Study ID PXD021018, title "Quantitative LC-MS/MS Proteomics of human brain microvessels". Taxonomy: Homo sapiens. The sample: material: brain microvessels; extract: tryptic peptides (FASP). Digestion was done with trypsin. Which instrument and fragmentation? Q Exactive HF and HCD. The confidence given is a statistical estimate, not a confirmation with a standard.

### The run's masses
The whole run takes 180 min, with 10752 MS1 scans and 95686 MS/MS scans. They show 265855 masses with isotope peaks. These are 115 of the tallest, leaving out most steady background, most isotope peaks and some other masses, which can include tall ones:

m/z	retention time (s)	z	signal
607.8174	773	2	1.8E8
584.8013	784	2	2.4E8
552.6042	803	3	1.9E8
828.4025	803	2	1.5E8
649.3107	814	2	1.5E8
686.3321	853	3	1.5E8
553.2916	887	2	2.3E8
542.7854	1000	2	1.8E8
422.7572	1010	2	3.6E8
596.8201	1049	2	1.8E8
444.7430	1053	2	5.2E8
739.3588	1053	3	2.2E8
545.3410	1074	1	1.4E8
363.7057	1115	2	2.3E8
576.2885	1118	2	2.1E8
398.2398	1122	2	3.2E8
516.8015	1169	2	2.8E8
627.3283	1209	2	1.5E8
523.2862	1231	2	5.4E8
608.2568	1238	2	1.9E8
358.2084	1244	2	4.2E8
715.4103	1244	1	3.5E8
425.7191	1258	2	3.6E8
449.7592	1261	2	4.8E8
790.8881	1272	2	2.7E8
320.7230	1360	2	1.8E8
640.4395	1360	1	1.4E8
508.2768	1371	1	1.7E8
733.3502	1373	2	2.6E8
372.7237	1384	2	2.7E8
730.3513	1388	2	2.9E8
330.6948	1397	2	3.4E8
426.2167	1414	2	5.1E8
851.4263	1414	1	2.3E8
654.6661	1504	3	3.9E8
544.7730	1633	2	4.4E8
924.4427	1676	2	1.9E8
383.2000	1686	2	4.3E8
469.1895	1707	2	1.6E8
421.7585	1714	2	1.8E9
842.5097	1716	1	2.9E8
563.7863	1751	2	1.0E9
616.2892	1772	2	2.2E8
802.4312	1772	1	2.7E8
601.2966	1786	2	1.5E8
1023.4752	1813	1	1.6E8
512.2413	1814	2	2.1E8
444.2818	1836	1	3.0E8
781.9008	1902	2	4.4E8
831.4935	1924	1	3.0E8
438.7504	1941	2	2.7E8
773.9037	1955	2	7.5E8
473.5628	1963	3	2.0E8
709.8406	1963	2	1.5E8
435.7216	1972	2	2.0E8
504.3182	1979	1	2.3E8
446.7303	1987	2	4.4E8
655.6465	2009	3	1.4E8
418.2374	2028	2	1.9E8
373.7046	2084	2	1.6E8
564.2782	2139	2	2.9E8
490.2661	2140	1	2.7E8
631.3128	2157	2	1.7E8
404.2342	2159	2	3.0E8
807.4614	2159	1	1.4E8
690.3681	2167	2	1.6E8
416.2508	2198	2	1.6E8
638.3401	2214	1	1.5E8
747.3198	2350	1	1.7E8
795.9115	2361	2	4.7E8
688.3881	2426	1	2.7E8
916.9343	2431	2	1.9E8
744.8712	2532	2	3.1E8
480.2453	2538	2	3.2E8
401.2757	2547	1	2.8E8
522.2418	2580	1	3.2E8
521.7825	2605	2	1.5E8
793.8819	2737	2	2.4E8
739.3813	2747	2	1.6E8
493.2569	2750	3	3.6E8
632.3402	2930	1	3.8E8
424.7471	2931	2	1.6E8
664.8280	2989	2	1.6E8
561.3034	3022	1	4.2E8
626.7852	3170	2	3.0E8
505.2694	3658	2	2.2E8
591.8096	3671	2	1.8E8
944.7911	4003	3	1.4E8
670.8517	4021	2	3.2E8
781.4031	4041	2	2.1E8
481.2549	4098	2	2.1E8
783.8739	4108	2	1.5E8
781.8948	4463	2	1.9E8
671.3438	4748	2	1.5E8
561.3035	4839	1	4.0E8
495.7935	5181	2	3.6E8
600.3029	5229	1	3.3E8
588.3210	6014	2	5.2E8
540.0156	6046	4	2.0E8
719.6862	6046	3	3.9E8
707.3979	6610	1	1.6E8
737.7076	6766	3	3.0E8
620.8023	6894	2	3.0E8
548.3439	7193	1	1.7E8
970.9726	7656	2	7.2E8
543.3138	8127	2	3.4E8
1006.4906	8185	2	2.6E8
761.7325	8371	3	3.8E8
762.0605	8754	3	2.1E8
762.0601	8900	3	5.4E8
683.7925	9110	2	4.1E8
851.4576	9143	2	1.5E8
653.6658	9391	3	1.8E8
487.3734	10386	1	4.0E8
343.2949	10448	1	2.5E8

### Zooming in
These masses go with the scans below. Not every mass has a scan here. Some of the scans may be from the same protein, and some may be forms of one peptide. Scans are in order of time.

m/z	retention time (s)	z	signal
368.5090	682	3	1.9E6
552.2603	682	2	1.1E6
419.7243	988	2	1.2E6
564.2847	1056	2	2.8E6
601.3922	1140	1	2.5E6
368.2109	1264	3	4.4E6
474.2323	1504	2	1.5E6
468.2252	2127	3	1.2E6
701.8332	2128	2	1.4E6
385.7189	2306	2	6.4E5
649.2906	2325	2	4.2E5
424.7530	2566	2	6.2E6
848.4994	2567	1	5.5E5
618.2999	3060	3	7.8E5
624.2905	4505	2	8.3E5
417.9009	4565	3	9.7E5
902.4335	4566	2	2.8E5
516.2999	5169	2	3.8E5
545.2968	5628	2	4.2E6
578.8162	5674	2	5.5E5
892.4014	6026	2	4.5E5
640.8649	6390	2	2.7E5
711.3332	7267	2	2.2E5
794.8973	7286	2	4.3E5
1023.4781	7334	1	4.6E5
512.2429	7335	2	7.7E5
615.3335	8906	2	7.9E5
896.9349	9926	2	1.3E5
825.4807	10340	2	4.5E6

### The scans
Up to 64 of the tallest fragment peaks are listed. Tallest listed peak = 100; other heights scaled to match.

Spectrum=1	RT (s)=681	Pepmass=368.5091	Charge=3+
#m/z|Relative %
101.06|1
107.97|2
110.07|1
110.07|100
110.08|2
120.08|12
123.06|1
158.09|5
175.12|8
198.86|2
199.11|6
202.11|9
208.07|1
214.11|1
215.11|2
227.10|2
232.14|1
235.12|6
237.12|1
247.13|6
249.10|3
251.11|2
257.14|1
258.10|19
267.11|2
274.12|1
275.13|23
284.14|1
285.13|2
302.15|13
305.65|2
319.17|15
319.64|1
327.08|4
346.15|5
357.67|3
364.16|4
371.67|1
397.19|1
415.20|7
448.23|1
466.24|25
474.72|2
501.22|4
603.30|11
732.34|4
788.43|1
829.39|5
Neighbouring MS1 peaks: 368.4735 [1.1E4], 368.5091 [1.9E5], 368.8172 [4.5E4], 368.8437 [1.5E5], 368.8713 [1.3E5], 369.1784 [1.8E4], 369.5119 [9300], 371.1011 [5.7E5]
Assignments: 175.12 -> y1; 232.14 -> y2; 319.17 -> y3; 466.24 -> y4; 603.30 -> y5; 302.15 -> y5 2+; 732.34 -> y6; 829.39 -> y7; 415.20 -> y7 2+; 275.13 -> b2; 501.22 -> b4; 251.11 -> b4 2+; 319.64 -> b5 2+; 158.09 -> y1-NH3; 215.11 -> y2-NH3; 448.23 -> y4-H2O; 357.67 -> y6-H2O 2+; 474.72 -> y8-H2O 2+; 247.13 -> a2; 199.11 -> PE-CO internal; 227.10 -> PE internal; 235.12 -> HP internal; 249.10 -> EH-H2O internal; 257.14 -> HF-CO internal; 267.11 -> EH internal; 285.13 -> HF internal; 346.15 -> HPE-H2O internal; 364.16 -> HPE internal; 110.07 -> imm(H); 120.08 -> imm(F)
First choice: HHPEHFSGR
Estimated confidence: 0.90

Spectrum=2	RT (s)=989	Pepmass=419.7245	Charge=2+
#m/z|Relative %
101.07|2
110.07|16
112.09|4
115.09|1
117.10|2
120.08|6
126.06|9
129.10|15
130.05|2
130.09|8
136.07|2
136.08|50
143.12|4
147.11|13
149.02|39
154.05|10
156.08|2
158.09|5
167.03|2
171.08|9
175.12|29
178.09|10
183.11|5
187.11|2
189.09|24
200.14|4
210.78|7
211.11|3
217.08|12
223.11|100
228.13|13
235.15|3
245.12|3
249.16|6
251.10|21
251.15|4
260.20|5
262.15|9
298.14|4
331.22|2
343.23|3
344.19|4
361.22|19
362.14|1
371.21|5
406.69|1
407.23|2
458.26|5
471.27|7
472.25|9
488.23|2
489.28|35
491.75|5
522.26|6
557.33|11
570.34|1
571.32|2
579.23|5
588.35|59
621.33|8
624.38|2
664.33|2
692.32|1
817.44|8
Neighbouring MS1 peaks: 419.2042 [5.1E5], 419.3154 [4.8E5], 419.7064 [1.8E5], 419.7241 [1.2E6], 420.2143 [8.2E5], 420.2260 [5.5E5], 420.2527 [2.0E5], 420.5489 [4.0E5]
Assignments: 175.12 -> y1; 262.15 -> y2; 361.22 -> y3; 489.28 -> y4; 588.35 -> y5; 251.10 -> b2; 664.33 -> b6; 158.09 -> y1-NH3; 245.12 -> y2-NH3; 344.19 -> y3-NH3; 471.27 -> y4-H2O; 472.25 -> y4-NH3; 570.34 -> y5-H2O; 571.32 -> y5-NH3; 223.11 -> a2; 187.11 -> VS internal; 200.14 -> VQ-CO internal; 228.13 -> VQ internal; 101.07 -> imm(Q); 112.09 -> imm(R-NH3); 136.08 -> imm(Y)
First choice: SYVQVSR
Estimated confidence: 0.99

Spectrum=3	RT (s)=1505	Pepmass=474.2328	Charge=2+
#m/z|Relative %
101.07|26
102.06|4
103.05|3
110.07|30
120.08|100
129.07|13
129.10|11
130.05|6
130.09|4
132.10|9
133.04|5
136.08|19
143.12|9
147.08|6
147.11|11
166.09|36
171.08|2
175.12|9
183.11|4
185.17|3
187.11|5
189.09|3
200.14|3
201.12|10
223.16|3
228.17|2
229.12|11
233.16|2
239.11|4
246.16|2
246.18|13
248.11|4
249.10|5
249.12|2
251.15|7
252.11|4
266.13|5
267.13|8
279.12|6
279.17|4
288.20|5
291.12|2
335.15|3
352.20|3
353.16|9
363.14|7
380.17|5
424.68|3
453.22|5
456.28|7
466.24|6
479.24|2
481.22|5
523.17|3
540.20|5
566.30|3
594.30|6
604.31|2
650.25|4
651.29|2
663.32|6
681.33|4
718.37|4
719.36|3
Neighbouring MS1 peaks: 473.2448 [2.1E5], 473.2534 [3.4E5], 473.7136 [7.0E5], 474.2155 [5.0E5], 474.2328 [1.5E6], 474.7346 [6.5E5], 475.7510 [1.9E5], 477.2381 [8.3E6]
Assignments: 166.09 -> y1; 267.13 -> y2; 604.31 -> y5; 129.07 -> b2; 481.22 -> b5; 594.30 -> b6; 681.33 -> b7; 249.12 -> y2-H2O; 663.32 -> b7-H2O; 101.07 -> a2; 453.22 -> a5; 566.30 -> a6; 171.08 -> ST-H2O internal; 183.11 -> LS-H2O internal; 189.09 -> ST internal; 201.12 -> LS internal; 223.16 -> HL-CO internal; 239.11 -> TH internal; 251.15 -> HL internal; 335.15 -> NTH-H2O internal; 352.20 -> THL internal; 353.16 -> NTH internal; 466.24 -> NTHL internal; 110.07 -> imm(H); 120.08 -> imm(F)
First choice: GANTHLSTF
Estimated confidence: 0.99

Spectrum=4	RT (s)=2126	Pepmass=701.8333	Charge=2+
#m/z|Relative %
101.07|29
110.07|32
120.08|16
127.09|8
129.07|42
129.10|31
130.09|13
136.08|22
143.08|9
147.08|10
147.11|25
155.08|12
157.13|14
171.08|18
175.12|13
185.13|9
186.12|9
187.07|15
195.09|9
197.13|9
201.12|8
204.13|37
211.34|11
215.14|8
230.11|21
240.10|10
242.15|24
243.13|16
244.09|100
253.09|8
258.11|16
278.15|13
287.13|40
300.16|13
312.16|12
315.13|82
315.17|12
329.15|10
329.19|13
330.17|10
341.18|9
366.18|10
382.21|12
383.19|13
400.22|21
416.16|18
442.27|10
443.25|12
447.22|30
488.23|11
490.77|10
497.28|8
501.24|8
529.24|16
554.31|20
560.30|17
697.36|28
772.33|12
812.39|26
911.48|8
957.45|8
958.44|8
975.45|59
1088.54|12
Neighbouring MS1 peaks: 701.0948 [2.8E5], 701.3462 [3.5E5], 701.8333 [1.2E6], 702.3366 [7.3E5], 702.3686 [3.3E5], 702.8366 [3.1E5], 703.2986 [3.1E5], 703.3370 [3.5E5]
Assignments: 147.11 -> y1; 204.13 -> y2; 447.22 -> y4; 560.30 -> y5; 697.36 -> y6; 812.39 -> y7; 975.45 -> y8; 488.23 -> y8 2+; 1088.54 -> y9; 129.07 -> b2; 244.09 -> b3; 315.13 -> b4; 129.10 -> y1-H2O; 130.09 -> y1-NH3; 186.12 -> y2-H2O; 315.17 -> y3-H2O; 957.45 -> y8-H2O; 958.44 -> y8-NH3; 101.07 -> a2; 287.13 -> a4; 157.13 -> AI-CO internal; 185.13 -> AI internal; 187.07 -> AD internal; 253.09 -> DH internal; 258.11 -> ADA internal; 300.16 -> DAI internal; 366.18 -> DHI internal; 416.16 -> YDH internal; 529.24 -> IYDH internal; 110.07 -> imm(H); 136.08 -> imm(Y)
First choice: GADAIYDHINEGK
Estimated confidence: 0.99

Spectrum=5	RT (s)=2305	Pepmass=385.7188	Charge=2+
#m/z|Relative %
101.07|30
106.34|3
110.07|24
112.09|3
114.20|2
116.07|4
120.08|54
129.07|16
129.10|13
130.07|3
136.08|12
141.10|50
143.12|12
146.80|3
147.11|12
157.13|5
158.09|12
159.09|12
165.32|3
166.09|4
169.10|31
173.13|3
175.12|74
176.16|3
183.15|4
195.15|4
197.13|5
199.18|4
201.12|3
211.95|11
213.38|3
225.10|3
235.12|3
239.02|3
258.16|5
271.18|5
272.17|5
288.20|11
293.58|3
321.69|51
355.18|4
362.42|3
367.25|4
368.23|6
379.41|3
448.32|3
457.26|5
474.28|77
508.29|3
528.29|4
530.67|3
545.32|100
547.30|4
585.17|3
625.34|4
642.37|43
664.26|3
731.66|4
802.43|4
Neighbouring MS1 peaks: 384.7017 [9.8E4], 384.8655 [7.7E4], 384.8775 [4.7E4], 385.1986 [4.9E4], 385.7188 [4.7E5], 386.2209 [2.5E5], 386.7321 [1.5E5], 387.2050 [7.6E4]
Assignments: 175.12 -> y1; 288.20 -> y2; 474.28 -> y3; 545.32 -> y4; 642.37 -> y5; 321.69 -> y5 2+; 129.07 -> b2; 158.09 -> y1-NH3; 271.18 -> y2-NH3; 457.26 -> y3-NH3; 528.29 -> y4-NH3; 625.34 -> y5-NH3; 101.07 -> a2; 141.10 -> AP-CO internal; 169.10 -> AP internal; 355.18 -> PAW internal; 112.09 -> imm(R-NH3); 159.09 -> imm(W)
First choice: GAPAWLR
Estimated confidence: 0.99

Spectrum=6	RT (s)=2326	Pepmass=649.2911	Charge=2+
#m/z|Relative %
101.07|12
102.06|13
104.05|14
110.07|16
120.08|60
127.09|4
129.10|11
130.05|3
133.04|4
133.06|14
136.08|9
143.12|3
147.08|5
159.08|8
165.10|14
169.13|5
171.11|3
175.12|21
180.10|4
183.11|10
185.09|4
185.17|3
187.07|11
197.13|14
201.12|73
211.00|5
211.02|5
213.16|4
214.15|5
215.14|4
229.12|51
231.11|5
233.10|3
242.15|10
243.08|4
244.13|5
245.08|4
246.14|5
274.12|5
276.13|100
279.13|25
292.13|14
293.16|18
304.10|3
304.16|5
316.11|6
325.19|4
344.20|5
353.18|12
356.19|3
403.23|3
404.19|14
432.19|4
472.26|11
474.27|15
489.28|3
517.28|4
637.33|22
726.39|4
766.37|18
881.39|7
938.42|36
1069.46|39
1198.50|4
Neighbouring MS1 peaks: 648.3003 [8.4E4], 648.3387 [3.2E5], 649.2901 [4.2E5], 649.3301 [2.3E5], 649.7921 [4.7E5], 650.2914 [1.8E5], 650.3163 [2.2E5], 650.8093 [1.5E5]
Assignments: 175.12 -> y1; 304.16 -> y2; 403.23 -> y3; 474.27 -> y4; 637.33 -> y5; 766.37 -> y6; 881.39 -> y7; 938.42 -> y8; 1069.46 -> y9; 1198.50 -> y10; 229.12 -> b2; 201.12 -> a2; 304.10 -> MGD internal; 102.06 -> imm(E); 104.05 -> imm(M); 136.08 -> imm(Y)
First choice: VEMGDEYAVER
Estimated confidence: 0.99

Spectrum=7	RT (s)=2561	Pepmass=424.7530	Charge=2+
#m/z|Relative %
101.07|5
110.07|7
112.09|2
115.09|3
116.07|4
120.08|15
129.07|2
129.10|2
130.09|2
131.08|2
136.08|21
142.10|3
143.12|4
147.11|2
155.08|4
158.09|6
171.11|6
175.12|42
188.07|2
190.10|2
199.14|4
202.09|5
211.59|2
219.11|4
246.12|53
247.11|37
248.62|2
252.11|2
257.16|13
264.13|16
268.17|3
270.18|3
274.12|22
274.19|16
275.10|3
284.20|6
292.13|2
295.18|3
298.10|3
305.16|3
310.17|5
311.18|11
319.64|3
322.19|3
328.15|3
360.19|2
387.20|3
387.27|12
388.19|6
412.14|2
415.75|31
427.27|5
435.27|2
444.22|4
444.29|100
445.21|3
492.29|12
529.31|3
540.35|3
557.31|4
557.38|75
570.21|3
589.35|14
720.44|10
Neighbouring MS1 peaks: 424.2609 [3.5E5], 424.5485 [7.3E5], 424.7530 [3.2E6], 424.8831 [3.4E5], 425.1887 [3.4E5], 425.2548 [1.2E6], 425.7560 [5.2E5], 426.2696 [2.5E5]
Assignments: 175.12 -> y1; 274.19 -> y2; 387.27 -> y3; 444.29 -> y4; 557.38 -> y5; 720.44 -> y6; 292.13 -> b2; 158.09 -> y1-NH3; 257.16 -> y2-NH3; 427.27 -> y4-NH3; 540.35 -> y5-NH3; 274.12 -> b2-H2O; 275.10 -> b2-NH3; 387.20 -> b3-H2O; 388.19 -> b3-NH3; 444.22 -> b4-H2O; 445.21 -> b4-NH3; 557.31 -> b5-H2O; 101.07 -> a1; 264.13 -> a2; 415.75 -> precursor-H2O 2+; 143.12 -> LG-CO internal; 171.11 -> LG internal; 270.18 -> GLV internal; 284.20 -> LGL internal; 112.09 -> imm(R-NH3); 136.08 -> imm(Y)
First choice: QYLGLVR
Estimated confidence: 0.99

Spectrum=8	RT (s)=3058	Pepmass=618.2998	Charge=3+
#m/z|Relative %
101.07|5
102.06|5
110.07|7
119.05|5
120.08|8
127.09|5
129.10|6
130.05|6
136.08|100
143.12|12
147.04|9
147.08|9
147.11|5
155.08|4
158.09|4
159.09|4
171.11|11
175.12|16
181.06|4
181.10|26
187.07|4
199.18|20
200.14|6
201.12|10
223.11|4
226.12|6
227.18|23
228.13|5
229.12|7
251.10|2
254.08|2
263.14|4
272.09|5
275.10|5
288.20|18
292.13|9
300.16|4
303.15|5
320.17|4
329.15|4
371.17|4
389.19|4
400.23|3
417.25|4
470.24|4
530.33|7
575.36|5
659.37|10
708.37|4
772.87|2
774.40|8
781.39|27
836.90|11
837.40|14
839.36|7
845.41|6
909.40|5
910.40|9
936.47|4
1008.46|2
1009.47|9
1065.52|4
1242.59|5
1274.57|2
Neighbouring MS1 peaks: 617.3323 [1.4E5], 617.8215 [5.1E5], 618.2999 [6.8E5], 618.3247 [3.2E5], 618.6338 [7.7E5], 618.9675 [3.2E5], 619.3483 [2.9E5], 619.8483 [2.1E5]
Assignments: 175.12 -> y1; 288.20 -> y2; 417.25 -> y3; 530.33 -> y4; 659.37 -> y5; 774.40 -> y6; 1242.59 -> y10; 781.39 -> y12 2+; 845.41 -> y13 2+; 292.13 -> b2; 158.09 -> y1-NH3; 772.87 -> y12-NH3 2+; 836.90 -> y13-NH3 2+; 275.10 -> b2-NH3; 226.12 -> PQ internal; 320.17 -> YR internal; 101.07 -> imm(Q); 102.06 -> imm(E); 136.08 -> imm(Y); 837.40 -> y13-NH3 2+ iso1
First choice: YQYRPQNEDELELR
Estimated confidence: 0.99

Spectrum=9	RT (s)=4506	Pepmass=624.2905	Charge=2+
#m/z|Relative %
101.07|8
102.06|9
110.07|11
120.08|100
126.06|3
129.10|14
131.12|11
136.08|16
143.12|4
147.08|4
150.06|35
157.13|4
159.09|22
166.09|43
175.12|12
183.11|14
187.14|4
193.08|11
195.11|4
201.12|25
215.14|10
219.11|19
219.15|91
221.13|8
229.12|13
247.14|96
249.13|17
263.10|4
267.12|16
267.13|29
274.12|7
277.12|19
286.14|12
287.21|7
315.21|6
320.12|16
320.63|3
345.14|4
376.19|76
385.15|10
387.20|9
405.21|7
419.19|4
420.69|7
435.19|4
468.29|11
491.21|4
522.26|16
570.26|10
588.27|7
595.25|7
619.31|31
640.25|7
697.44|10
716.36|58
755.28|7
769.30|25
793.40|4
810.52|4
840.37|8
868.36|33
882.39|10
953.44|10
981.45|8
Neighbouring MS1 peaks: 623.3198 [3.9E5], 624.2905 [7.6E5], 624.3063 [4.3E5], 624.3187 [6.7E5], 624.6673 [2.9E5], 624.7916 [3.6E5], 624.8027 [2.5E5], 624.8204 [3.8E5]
Assignments: 166.09 -> y1; 267.13 -> y2; 274.12 -> b2; 640.25 -> b5; 320.63 -> b5 2+; 769.30 -> b6; 385.15 -> b6 2+; 868.36 -> b7; 981.45 -> b8; 249.13 -> y2-H2O; 840.37 -> a7; 102.06 -> imm(E); 110.07 -> imm(H); 120.08 -> imm(F)
First choice: LC[Carbamidomethyl]NDHEVLTF
Estimated confidence: 0.98

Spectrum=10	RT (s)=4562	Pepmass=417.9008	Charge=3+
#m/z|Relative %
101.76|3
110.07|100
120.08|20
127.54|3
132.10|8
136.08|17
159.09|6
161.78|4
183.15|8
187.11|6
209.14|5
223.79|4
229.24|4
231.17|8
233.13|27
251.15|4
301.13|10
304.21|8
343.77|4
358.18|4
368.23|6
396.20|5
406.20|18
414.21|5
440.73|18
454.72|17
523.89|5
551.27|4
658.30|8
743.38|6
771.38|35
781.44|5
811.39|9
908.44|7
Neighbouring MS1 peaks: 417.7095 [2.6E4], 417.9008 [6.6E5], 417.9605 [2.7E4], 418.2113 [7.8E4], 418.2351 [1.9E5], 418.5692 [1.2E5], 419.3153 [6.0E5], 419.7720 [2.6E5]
Assignments: 132.10 -> y1; 231.17 -> y2; 368.23 -> y3; 781.44 -> y6; 771.38 -> b6; 183.15 -> a2; 743.38 -> a6; 251.15 -> IH internal; 301.13 -> YH internal; 358.18 -> PPY internal; 414.21 -> HYI internal; 658.30 -> PPYHY internal; 811.39 -> PYHYIH internal; 110.07 -> imm(H); 136.08 -> imm(Y)
First choice: IPPYHYIHVL
Estimated confidence: 0.98

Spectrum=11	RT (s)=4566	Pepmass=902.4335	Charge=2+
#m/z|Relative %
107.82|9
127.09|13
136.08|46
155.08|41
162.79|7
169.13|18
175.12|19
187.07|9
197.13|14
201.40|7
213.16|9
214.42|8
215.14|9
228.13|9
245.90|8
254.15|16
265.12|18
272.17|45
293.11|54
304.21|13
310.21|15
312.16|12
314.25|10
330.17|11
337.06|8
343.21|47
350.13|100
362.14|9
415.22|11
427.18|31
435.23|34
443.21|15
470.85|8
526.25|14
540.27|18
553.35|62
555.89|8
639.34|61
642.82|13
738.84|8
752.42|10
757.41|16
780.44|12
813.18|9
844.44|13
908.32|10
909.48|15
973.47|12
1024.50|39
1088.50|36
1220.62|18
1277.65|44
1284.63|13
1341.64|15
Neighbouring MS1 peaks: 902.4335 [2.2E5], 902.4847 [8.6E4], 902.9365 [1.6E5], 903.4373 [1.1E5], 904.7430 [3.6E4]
Assignments: 175.12 -> y1; 272.17 -> y2; 343.21 -> y3; 553.35 -> y5; 757.41 -> y7; 844.44 -> y8; 973.47 -> y9; 1088.50 -> y10; 1284.63 -> y12; 642.82 -> y12 2+; 1341.64 -> y13; 293.11 -> b2; 350.13 -> b3; 780.44 -> y8-CH4SO; 909.48 -> y9-CH4SO; 1024.50 -> y10-CH4SO; 1220.62 -> y12-CH4SO; 1277.65 -> y13-CH4SO; 265.12 -> a2; 127.09 -> GP-CO internal; 155.08 -> GP internal; 169.13 -> PV-CO internal; 187.07 -> EG internal; 197.13 -> PV internal; 228.13 -> GIG internal; 254.15 -> GPV internal; 312.16 -> PVD internal; 136.08 -> imm(Y)
First choice: YEGIGPVDESGM[Oxidation]PIAPR
Estimated confidence: 0.99

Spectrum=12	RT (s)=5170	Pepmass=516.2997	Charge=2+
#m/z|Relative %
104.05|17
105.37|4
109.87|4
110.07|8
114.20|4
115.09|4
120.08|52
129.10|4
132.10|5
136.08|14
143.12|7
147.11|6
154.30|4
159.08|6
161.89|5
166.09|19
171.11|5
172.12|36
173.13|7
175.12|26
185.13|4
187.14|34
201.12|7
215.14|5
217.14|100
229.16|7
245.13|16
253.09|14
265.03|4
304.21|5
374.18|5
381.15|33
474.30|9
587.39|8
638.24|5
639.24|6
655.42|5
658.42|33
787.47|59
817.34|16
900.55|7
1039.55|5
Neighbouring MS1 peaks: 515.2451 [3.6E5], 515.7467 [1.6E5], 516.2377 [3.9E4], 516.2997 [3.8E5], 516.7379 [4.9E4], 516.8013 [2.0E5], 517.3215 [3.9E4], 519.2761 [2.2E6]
Assignments: 175.12 -> y1; 474.30 -> y4; 587.39 -> y5; 658.42 -> y6; 787.47 -> y7; 900.55 -> y8; 245.13 -> b2; 374.18 -> b3; 217.14 -> a2; 173.13 -> IS-CO internal; 185.13 -> AI internal; 201.12 -> IS internal; 104.05 -> imm(M)
First choice: MIEAISLVR
Estimated confidence: 0.99

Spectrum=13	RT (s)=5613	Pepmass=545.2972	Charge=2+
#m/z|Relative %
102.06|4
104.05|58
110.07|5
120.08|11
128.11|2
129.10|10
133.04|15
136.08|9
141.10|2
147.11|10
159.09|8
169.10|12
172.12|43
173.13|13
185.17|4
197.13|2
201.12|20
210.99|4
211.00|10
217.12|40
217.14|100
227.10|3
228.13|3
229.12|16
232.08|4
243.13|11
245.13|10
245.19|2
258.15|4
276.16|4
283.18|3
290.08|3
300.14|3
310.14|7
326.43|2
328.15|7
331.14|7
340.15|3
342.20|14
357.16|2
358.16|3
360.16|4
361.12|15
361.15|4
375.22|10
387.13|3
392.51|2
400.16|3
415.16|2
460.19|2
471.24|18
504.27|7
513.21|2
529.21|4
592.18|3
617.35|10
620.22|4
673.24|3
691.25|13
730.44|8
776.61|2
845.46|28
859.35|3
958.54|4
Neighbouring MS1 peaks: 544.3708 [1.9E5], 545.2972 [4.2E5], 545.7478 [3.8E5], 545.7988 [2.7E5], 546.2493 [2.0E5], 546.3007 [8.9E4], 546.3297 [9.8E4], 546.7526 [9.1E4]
Assignments: 147.11 -> y1; 276.16 -> y2; 375.22 -> y3; 504.27 -> y4; 617.35 -> y5; 730.44 -> y6; 845.46 -> y7; 958.54 -> y8; 245.13 -> b2; 360.16 -> b3; 129.10 -> y1-H2O; 258.15 -> y2-H2O; 217.14 -> a2; 340.15 -> EVE-H2O internal; 342.20 -> IDL internal; 358.16 -> EVE internal; 471.24 -> DLIE internal; 102.06 -> imm(E); 104.05 -> imm(M)
First choice: MIDLIEVEK
Estimated confidence: 0.99

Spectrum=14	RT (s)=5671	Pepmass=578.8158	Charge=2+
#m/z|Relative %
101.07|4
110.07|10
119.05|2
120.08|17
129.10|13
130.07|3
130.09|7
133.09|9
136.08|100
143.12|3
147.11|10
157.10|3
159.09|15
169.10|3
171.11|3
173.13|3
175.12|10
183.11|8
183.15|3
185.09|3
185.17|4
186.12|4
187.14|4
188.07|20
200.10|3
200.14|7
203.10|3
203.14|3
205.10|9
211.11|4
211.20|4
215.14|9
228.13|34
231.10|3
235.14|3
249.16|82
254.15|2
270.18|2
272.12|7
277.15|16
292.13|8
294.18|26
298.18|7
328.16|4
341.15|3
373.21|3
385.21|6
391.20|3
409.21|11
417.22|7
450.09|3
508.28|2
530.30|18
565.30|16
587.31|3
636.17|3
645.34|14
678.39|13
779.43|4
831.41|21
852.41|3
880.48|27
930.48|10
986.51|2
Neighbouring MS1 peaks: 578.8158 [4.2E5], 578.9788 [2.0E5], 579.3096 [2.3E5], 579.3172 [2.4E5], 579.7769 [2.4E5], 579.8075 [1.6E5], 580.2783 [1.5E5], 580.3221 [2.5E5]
Assignments: 147.11 -> y1; 294.18 -> y2; 409.21 -> y3; 508.28 -> y4; 565.30 -> y5; 678.39 -> y6; 779.43 -> y7; 880.48 -> y8; 277.15 -> b2; 129.10 -> y1-H2O; 130.09 -> y1-NH3; 391.20 -> y3-H2O; 249.16 -> a2; 143.12 -> IG-CO internal; 157.10 -> GV internal; 171.11 -> IG internal; 185.09 -> TT-H2O internal; 187.14 -> IT-CO internal; 203.10 -> TT internal; 215.14 -> IT internal; 270.18 -> IGV internal; 272.12 -> GVD internal; 373.21 -> TTIG internal; 385.21 -> IGVD internal; 120.08 -> imm(F); 136.08 -> imm(Y)
First choice: YITTIGVDFK
Estimated confidence: 0.99

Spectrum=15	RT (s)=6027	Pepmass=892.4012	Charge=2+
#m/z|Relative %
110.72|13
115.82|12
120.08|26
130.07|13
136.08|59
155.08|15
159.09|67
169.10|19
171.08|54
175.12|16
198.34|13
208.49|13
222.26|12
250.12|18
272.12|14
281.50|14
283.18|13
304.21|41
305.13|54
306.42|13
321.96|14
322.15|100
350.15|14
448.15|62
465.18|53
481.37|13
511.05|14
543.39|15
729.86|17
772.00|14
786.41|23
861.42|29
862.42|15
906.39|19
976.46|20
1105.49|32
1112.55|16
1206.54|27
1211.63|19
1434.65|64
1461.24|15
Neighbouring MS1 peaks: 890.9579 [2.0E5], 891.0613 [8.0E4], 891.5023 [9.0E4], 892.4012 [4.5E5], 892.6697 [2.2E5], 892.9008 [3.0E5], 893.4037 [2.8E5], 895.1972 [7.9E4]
Assignments: 861.42 -> y8; 976.46 -> y9; 1105.49 -> y10; 1206.54 -> y11; 1434.65 -> y13; 350.15 -> b2; 465.18 -> b3; 322.15 -> a2; 136.08 -> imm(Y); 159.09 -> imm(W)
First choice: WYDLTEDGTRPQAMT
Estimated confidence: 0.90

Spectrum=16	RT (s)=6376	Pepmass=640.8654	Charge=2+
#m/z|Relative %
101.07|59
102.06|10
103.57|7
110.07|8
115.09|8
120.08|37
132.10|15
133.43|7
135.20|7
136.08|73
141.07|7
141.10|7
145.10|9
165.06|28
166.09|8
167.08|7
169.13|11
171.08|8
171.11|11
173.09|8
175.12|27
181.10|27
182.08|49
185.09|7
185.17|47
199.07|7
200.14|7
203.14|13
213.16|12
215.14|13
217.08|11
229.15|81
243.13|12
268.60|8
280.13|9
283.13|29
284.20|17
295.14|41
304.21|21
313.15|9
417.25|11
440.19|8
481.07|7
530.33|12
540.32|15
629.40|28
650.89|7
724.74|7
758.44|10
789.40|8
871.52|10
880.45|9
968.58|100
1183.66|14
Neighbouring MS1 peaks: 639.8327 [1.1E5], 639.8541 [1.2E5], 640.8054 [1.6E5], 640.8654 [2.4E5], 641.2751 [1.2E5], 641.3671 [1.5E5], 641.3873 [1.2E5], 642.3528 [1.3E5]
Assignments: 175.12 -> y1; 417.25 -> y3; 530.33 -> y4; 629.40 -> y5; 758.44 -> y6; 871.52 -> y7; 968.58 -> y8; 1183.66 -> y10; 185.09 -> b2; 313.15 -> b3; 167.08 -> b2-H2O; 295.14 -> b3-H2O; 101.07 -> imm(Q); 102.06 -> imm(E)
First choice: PSQPIEVLLER
Estimated confidence: 0.99

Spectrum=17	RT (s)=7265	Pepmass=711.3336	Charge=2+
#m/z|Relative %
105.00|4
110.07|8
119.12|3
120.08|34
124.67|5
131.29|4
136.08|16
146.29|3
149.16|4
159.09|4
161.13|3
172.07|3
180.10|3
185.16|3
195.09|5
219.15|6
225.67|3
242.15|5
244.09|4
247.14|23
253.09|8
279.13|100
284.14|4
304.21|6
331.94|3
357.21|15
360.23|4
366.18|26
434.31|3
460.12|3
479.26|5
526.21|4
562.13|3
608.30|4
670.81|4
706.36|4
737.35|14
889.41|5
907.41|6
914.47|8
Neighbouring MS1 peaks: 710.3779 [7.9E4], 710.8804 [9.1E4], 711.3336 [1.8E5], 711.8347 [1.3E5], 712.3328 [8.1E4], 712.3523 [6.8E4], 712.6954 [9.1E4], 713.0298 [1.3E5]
Assignments: 279.13 -> y2; 253.09 -> b2; 366.18 -> b3; 479.26 -> b4; 608.30 -> b5; 737.35 -> b6; 907.41 -> b8-H2O; 110.07 -> imm(H); 120.08 -> imm(F); 136.08 -> imm(Y)
First choice: DHLLEESTFAPY
Estimated confidence: 0.99

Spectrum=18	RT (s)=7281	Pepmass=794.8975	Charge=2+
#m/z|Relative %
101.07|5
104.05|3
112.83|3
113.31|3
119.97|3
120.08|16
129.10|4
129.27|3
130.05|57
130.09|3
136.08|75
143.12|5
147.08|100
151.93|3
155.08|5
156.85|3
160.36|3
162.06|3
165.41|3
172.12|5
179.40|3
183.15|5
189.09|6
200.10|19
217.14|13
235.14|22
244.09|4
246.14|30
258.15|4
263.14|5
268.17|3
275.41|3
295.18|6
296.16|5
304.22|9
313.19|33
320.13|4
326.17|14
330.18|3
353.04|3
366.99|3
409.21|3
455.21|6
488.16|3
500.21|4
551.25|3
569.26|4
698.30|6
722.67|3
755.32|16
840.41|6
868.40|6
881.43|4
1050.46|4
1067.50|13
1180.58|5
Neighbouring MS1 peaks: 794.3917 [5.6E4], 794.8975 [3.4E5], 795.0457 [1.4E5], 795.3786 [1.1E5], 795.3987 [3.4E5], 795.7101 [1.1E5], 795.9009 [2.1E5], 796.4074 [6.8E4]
Assignments: 147.08 -> y1; 246.14 -> y2; 409.21 -> y3; 200.10 -> b2; 313.19 -> b3; 881.43 -> b8; 1067.50 -> b10; 1180.58 -> b11; 130.05 -> y1-NH3; 295.18 -> b3-H2O; 296.16 -> b3-NH3; 1050.46 -> b10-NH3; 101.07 -> a1; 235.14 -> YV-CO internal; 244.09 -> EN internal; 263.14 -> YV internal; 326.17 -> PLD internal; 455.21 -> PLDE internal; 488.16 -> DENE internal; 569.26 -> PLDEN internal; 698.30 -> PLDENE internal; 136.08 -> imm(Y)
First choice: QAIPLDENEGIYVQ
Estimated confidence: 0.99

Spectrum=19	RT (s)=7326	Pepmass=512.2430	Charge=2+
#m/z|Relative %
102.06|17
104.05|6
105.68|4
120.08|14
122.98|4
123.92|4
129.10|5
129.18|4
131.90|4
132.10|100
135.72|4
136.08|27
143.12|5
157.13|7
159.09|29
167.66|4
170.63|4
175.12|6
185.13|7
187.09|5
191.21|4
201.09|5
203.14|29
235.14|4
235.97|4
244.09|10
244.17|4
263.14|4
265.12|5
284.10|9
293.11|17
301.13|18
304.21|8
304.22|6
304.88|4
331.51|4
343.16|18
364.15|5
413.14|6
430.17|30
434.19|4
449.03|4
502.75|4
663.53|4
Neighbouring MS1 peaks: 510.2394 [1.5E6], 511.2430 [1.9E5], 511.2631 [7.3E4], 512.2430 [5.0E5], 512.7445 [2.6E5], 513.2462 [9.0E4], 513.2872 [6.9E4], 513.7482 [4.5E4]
Assignments: 132.10 -> y1; 203.14 -> y2; 301.13 -> b2; 430.17 -> b3; 185.13 -> y2-H2O; 284.10 -> b2-NH3; 413.14 -> b3-NH3; 201.09 -> EA internal; 235.14 -> VY-CO internal; 244.09 -> NE internal; 263.14 -> VY internal; 265.12 -> YE-CO internal; 293.11 -> YE internal; 343.16 -> NEV internal; 364.15 -> YEA internal; 102.06 -> imm(E); 136.08 -> imm(Y); 159.09 -> imm(W)
First choice: WNEVYEAL
Estimated confidence: 0.90

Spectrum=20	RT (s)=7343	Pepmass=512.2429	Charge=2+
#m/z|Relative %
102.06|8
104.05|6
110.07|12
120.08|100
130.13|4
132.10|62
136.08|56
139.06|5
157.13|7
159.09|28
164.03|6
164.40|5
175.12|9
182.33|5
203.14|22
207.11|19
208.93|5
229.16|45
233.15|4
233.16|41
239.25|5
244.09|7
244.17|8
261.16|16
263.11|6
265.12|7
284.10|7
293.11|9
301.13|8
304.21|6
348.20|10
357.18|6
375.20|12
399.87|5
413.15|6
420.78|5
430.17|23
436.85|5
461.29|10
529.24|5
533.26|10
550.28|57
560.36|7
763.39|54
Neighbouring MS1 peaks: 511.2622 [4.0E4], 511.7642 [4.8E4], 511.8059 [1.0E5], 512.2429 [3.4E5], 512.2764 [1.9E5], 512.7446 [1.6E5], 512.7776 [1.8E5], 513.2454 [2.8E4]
Same precursor as scan 19 and at about the same time. Shared peaks include scan 19's b2, b3, y1 and y2.
Assignments: 132.10 -> y1; 203.14 -> y2; 301.13 -> b2; 430.17 -> b3; 529.24 -> b4; 284.10 -> b2-NH3; 413.15 -> b3-NH3; 102.06 -> imm(E); 136.08 -> imm(Y); 159.09 -> imm(W)
First choice: WNEVYEAL
Estimated confidence: 0.98

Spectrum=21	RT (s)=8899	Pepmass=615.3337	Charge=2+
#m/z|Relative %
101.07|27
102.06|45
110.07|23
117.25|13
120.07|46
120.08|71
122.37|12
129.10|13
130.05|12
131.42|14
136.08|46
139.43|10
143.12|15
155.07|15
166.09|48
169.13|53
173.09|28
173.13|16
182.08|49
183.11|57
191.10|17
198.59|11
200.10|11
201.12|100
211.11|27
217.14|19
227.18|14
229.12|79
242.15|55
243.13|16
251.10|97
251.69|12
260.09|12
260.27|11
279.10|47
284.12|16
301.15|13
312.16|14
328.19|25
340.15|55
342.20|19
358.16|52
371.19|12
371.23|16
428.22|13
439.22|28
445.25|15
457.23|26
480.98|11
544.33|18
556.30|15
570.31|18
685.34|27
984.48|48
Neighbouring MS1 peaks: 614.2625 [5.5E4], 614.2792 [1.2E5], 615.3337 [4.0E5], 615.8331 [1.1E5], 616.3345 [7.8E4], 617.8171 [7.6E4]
Assignments: 120.07 -> y1; 191.10 -> y2; 229.12 -> b2; 358.16 -> b3; 457.23 -> b4; 556.30 -> b5; 685.34 -> b6; 173.09 -> y2-H2O; 301.15 -> y3-H2O; 211.11 -> b2-H2O; 340.15 -> b3-H2O; 439.22 -> b4-H2O; 102.06 -> a1; 201.12 -> a2; 328.19 -> VEV internal; 342.20 -> VEI internal; 101.07 -> imm(Q)
First choice: EVEVVEIIQAT
Estimated confidence: 0.99

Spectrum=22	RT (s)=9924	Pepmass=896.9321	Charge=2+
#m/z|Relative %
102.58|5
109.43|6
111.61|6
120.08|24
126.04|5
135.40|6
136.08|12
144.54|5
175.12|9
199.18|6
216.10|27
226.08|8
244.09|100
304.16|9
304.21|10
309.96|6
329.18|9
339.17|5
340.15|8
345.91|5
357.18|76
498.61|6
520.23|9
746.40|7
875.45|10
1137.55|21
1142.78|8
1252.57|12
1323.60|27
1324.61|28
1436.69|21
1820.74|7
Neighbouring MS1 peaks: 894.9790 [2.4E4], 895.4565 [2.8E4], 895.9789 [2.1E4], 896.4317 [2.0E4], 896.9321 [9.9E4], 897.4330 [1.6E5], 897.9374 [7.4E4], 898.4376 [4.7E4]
Assignments: 175.12 -> y1; 304.16 -> y2; 520.23 -> y4; 746.40 -> y6; 875.45 -> y7; 1137.55 -> y9; 1252.57 -> y10; 1323.60 -> y11; 1436.69 -> y12; 244.09 -> b2; 357.18 -> b3; 226.08 -> b2-H2O; 339.17 -> b3-H2O; 340.15 -> b3-NH3; 216.10 -> a2; 329.18 -> a3; 120.08 -> imm(F); 1324.61 -> y11 iso1
First choice: NEIIADFDEIISEER
Estimated confidence: 0.99

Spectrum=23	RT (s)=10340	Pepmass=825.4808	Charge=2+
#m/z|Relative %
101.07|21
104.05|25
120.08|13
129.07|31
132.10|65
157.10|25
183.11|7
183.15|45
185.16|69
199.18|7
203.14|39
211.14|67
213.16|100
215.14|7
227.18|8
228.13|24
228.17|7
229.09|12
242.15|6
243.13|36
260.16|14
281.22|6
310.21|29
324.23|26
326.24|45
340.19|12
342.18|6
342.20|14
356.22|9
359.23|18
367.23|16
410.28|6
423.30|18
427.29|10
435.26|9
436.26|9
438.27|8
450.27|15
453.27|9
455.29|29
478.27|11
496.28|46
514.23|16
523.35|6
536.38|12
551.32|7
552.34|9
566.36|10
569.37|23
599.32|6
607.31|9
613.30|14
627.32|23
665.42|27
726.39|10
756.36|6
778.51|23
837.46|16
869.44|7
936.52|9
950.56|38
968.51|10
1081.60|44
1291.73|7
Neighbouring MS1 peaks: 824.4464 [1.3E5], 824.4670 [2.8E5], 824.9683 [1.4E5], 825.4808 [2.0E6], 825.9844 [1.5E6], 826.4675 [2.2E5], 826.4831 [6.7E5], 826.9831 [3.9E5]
Assignments: 132.10 -> y1; 203.14 -> y2; 260.16 -> y3; 359.23 -> y4; 569.37 -> y6; 213.16 -> b2; 326.24 -> b3; 455.29 -> b4; 552.34 -> b5; 665.42 -> b6; 778.51 -> b7; 950.56 -> b9; 1081.60 -> b10; 1291.73 -> b12; 242.15 -> y3-H2O; 185.16 -> a2; 427.29 -> a4; 101.07 -> GA-CO internal; 129.07 -> GA internal; 157.10 -> VG internal; 183.15 -> PL-CO internal; 199.18 -> IL-CO internal; 211.14 -> PL internal; 215.14 -> LE-CO internal; 227.18 -> IL internal; 228.13 -> VGA internal; 243.13 -> LE internal; 310.21 -> PLV internal; 324.23 -> PLI internal; 340.19 -> LEP internal; 342.18 -> MPL internal; 356.22 -> ILE internal; 367.23 -> PLVG internal; 438.27 -> PLVGA internal; 453.27 -> ILEP internal; 496.28 -> PLIGD internal; 627.32 -> PLIGDM internal; 104.05 -> imm(M)
First choice: VILEPLIGDMPLVGAL
Estimated confidence: 0.99

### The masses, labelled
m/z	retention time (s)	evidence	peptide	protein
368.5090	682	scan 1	HHPEHFSGR	FN1
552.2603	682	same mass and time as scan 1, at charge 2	HHPEHFSGR	FN1
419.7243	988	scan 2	SYVQVSR	SORBS3
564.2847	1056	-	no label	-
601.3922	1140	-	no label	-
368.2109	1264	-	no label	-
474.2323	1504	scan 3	GANTHLSTF	ESYT2
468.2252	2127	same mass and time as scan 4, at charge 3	GADAIYDHINEGK	UQCR10
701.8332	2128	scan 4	GADAIYDHINEGK	UQCR10
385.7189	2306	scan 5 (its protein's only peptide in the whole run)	GAPAWLR	CHST7 (rests on one peptide)
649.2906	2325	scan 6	VEMGDEYAVER	HNRNPLL
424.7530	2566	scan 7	QYLGLVR	RTN1
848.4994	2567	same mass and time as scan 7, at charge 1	QYLGLVR	RTN1
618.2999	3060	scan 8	YQYRPQNEDELELR	SORBS3
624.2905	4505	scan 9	LC[Carbamidomethyl]NDHEVLTF	HNRNPLL
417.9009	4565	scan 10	IPPYHYIHVL	MVP
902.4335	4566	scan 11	YEGIGPVDESGM[Oxidation]PIAPR	SORBS3
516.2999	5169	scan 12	MIEAISLVR	ADCY6 (or a close relative)
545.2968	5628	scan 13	MIDLIEVEK	ESYT2
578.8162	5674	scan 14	YITTIGVDFK	RAB35
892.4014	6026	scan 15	WYDLTEDGTRPQAMT	ESYT2
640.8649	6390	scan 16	PSQPIEVLLER	SORBS3
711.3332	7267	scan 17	DHLLEESTFAPY	RTN1
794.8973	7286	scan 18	QAIPLDENEGIYVQ	MVP
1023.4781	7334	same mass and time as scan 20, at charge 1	WNEVYEAL	ESYT2
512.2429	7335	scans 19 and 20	WNEVYEAL	ESYT2
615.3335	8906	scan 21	EVEVVEIIQAT	MVP
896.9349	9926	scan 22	NEIIADFDEIISEER	ADCY6
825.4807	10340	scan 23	VILEPLIGDMPLVGAL	ESYT2

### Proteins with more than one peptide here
- Scans 2, 8, 11 and 16: 4 peptides of Vinexin (SORBS3, O60504). These scans cover residues 121-137, 267-277, 508-514 and 621-634 of its 671 residues.
- Scans 3, 13, 15, 19, 20 and 23: 5 peptides of Extended synaptotagmin-2 (ESYT2, A0FGR8). These scans cover residues 227-235, 302-317, 438-445, 473-481 and 907-921 of its 921 residues.
- Scans 6 and 9: 2 peptides of Heterogeneous nuclear ribonucleoprotein L-like (HNRNPLL, Q8WVV9). These scans cover residues 377-387 and 473-482 of its 542 residues.
- Scans 7 and 17: 2 peptides of Reticulon-1 (RTN1, Q16799). These scans cover residues 252-263 and 748-754 of its 776 residues.
- Scans 10, 18 and 21: 3 peptides of Major vault protein (MVP, Q14764). These scans cover residues 10-19, 156-166 and 378-391 of its 893 residues.
- Scans 12 and 22: 2 peptides of Adenylate cyclase type 6 (ADCY6, O43306). These scans cover residues 454-462 and 1009-1023 of its 1168 residues. 1 of the peptides could also come from a close relative.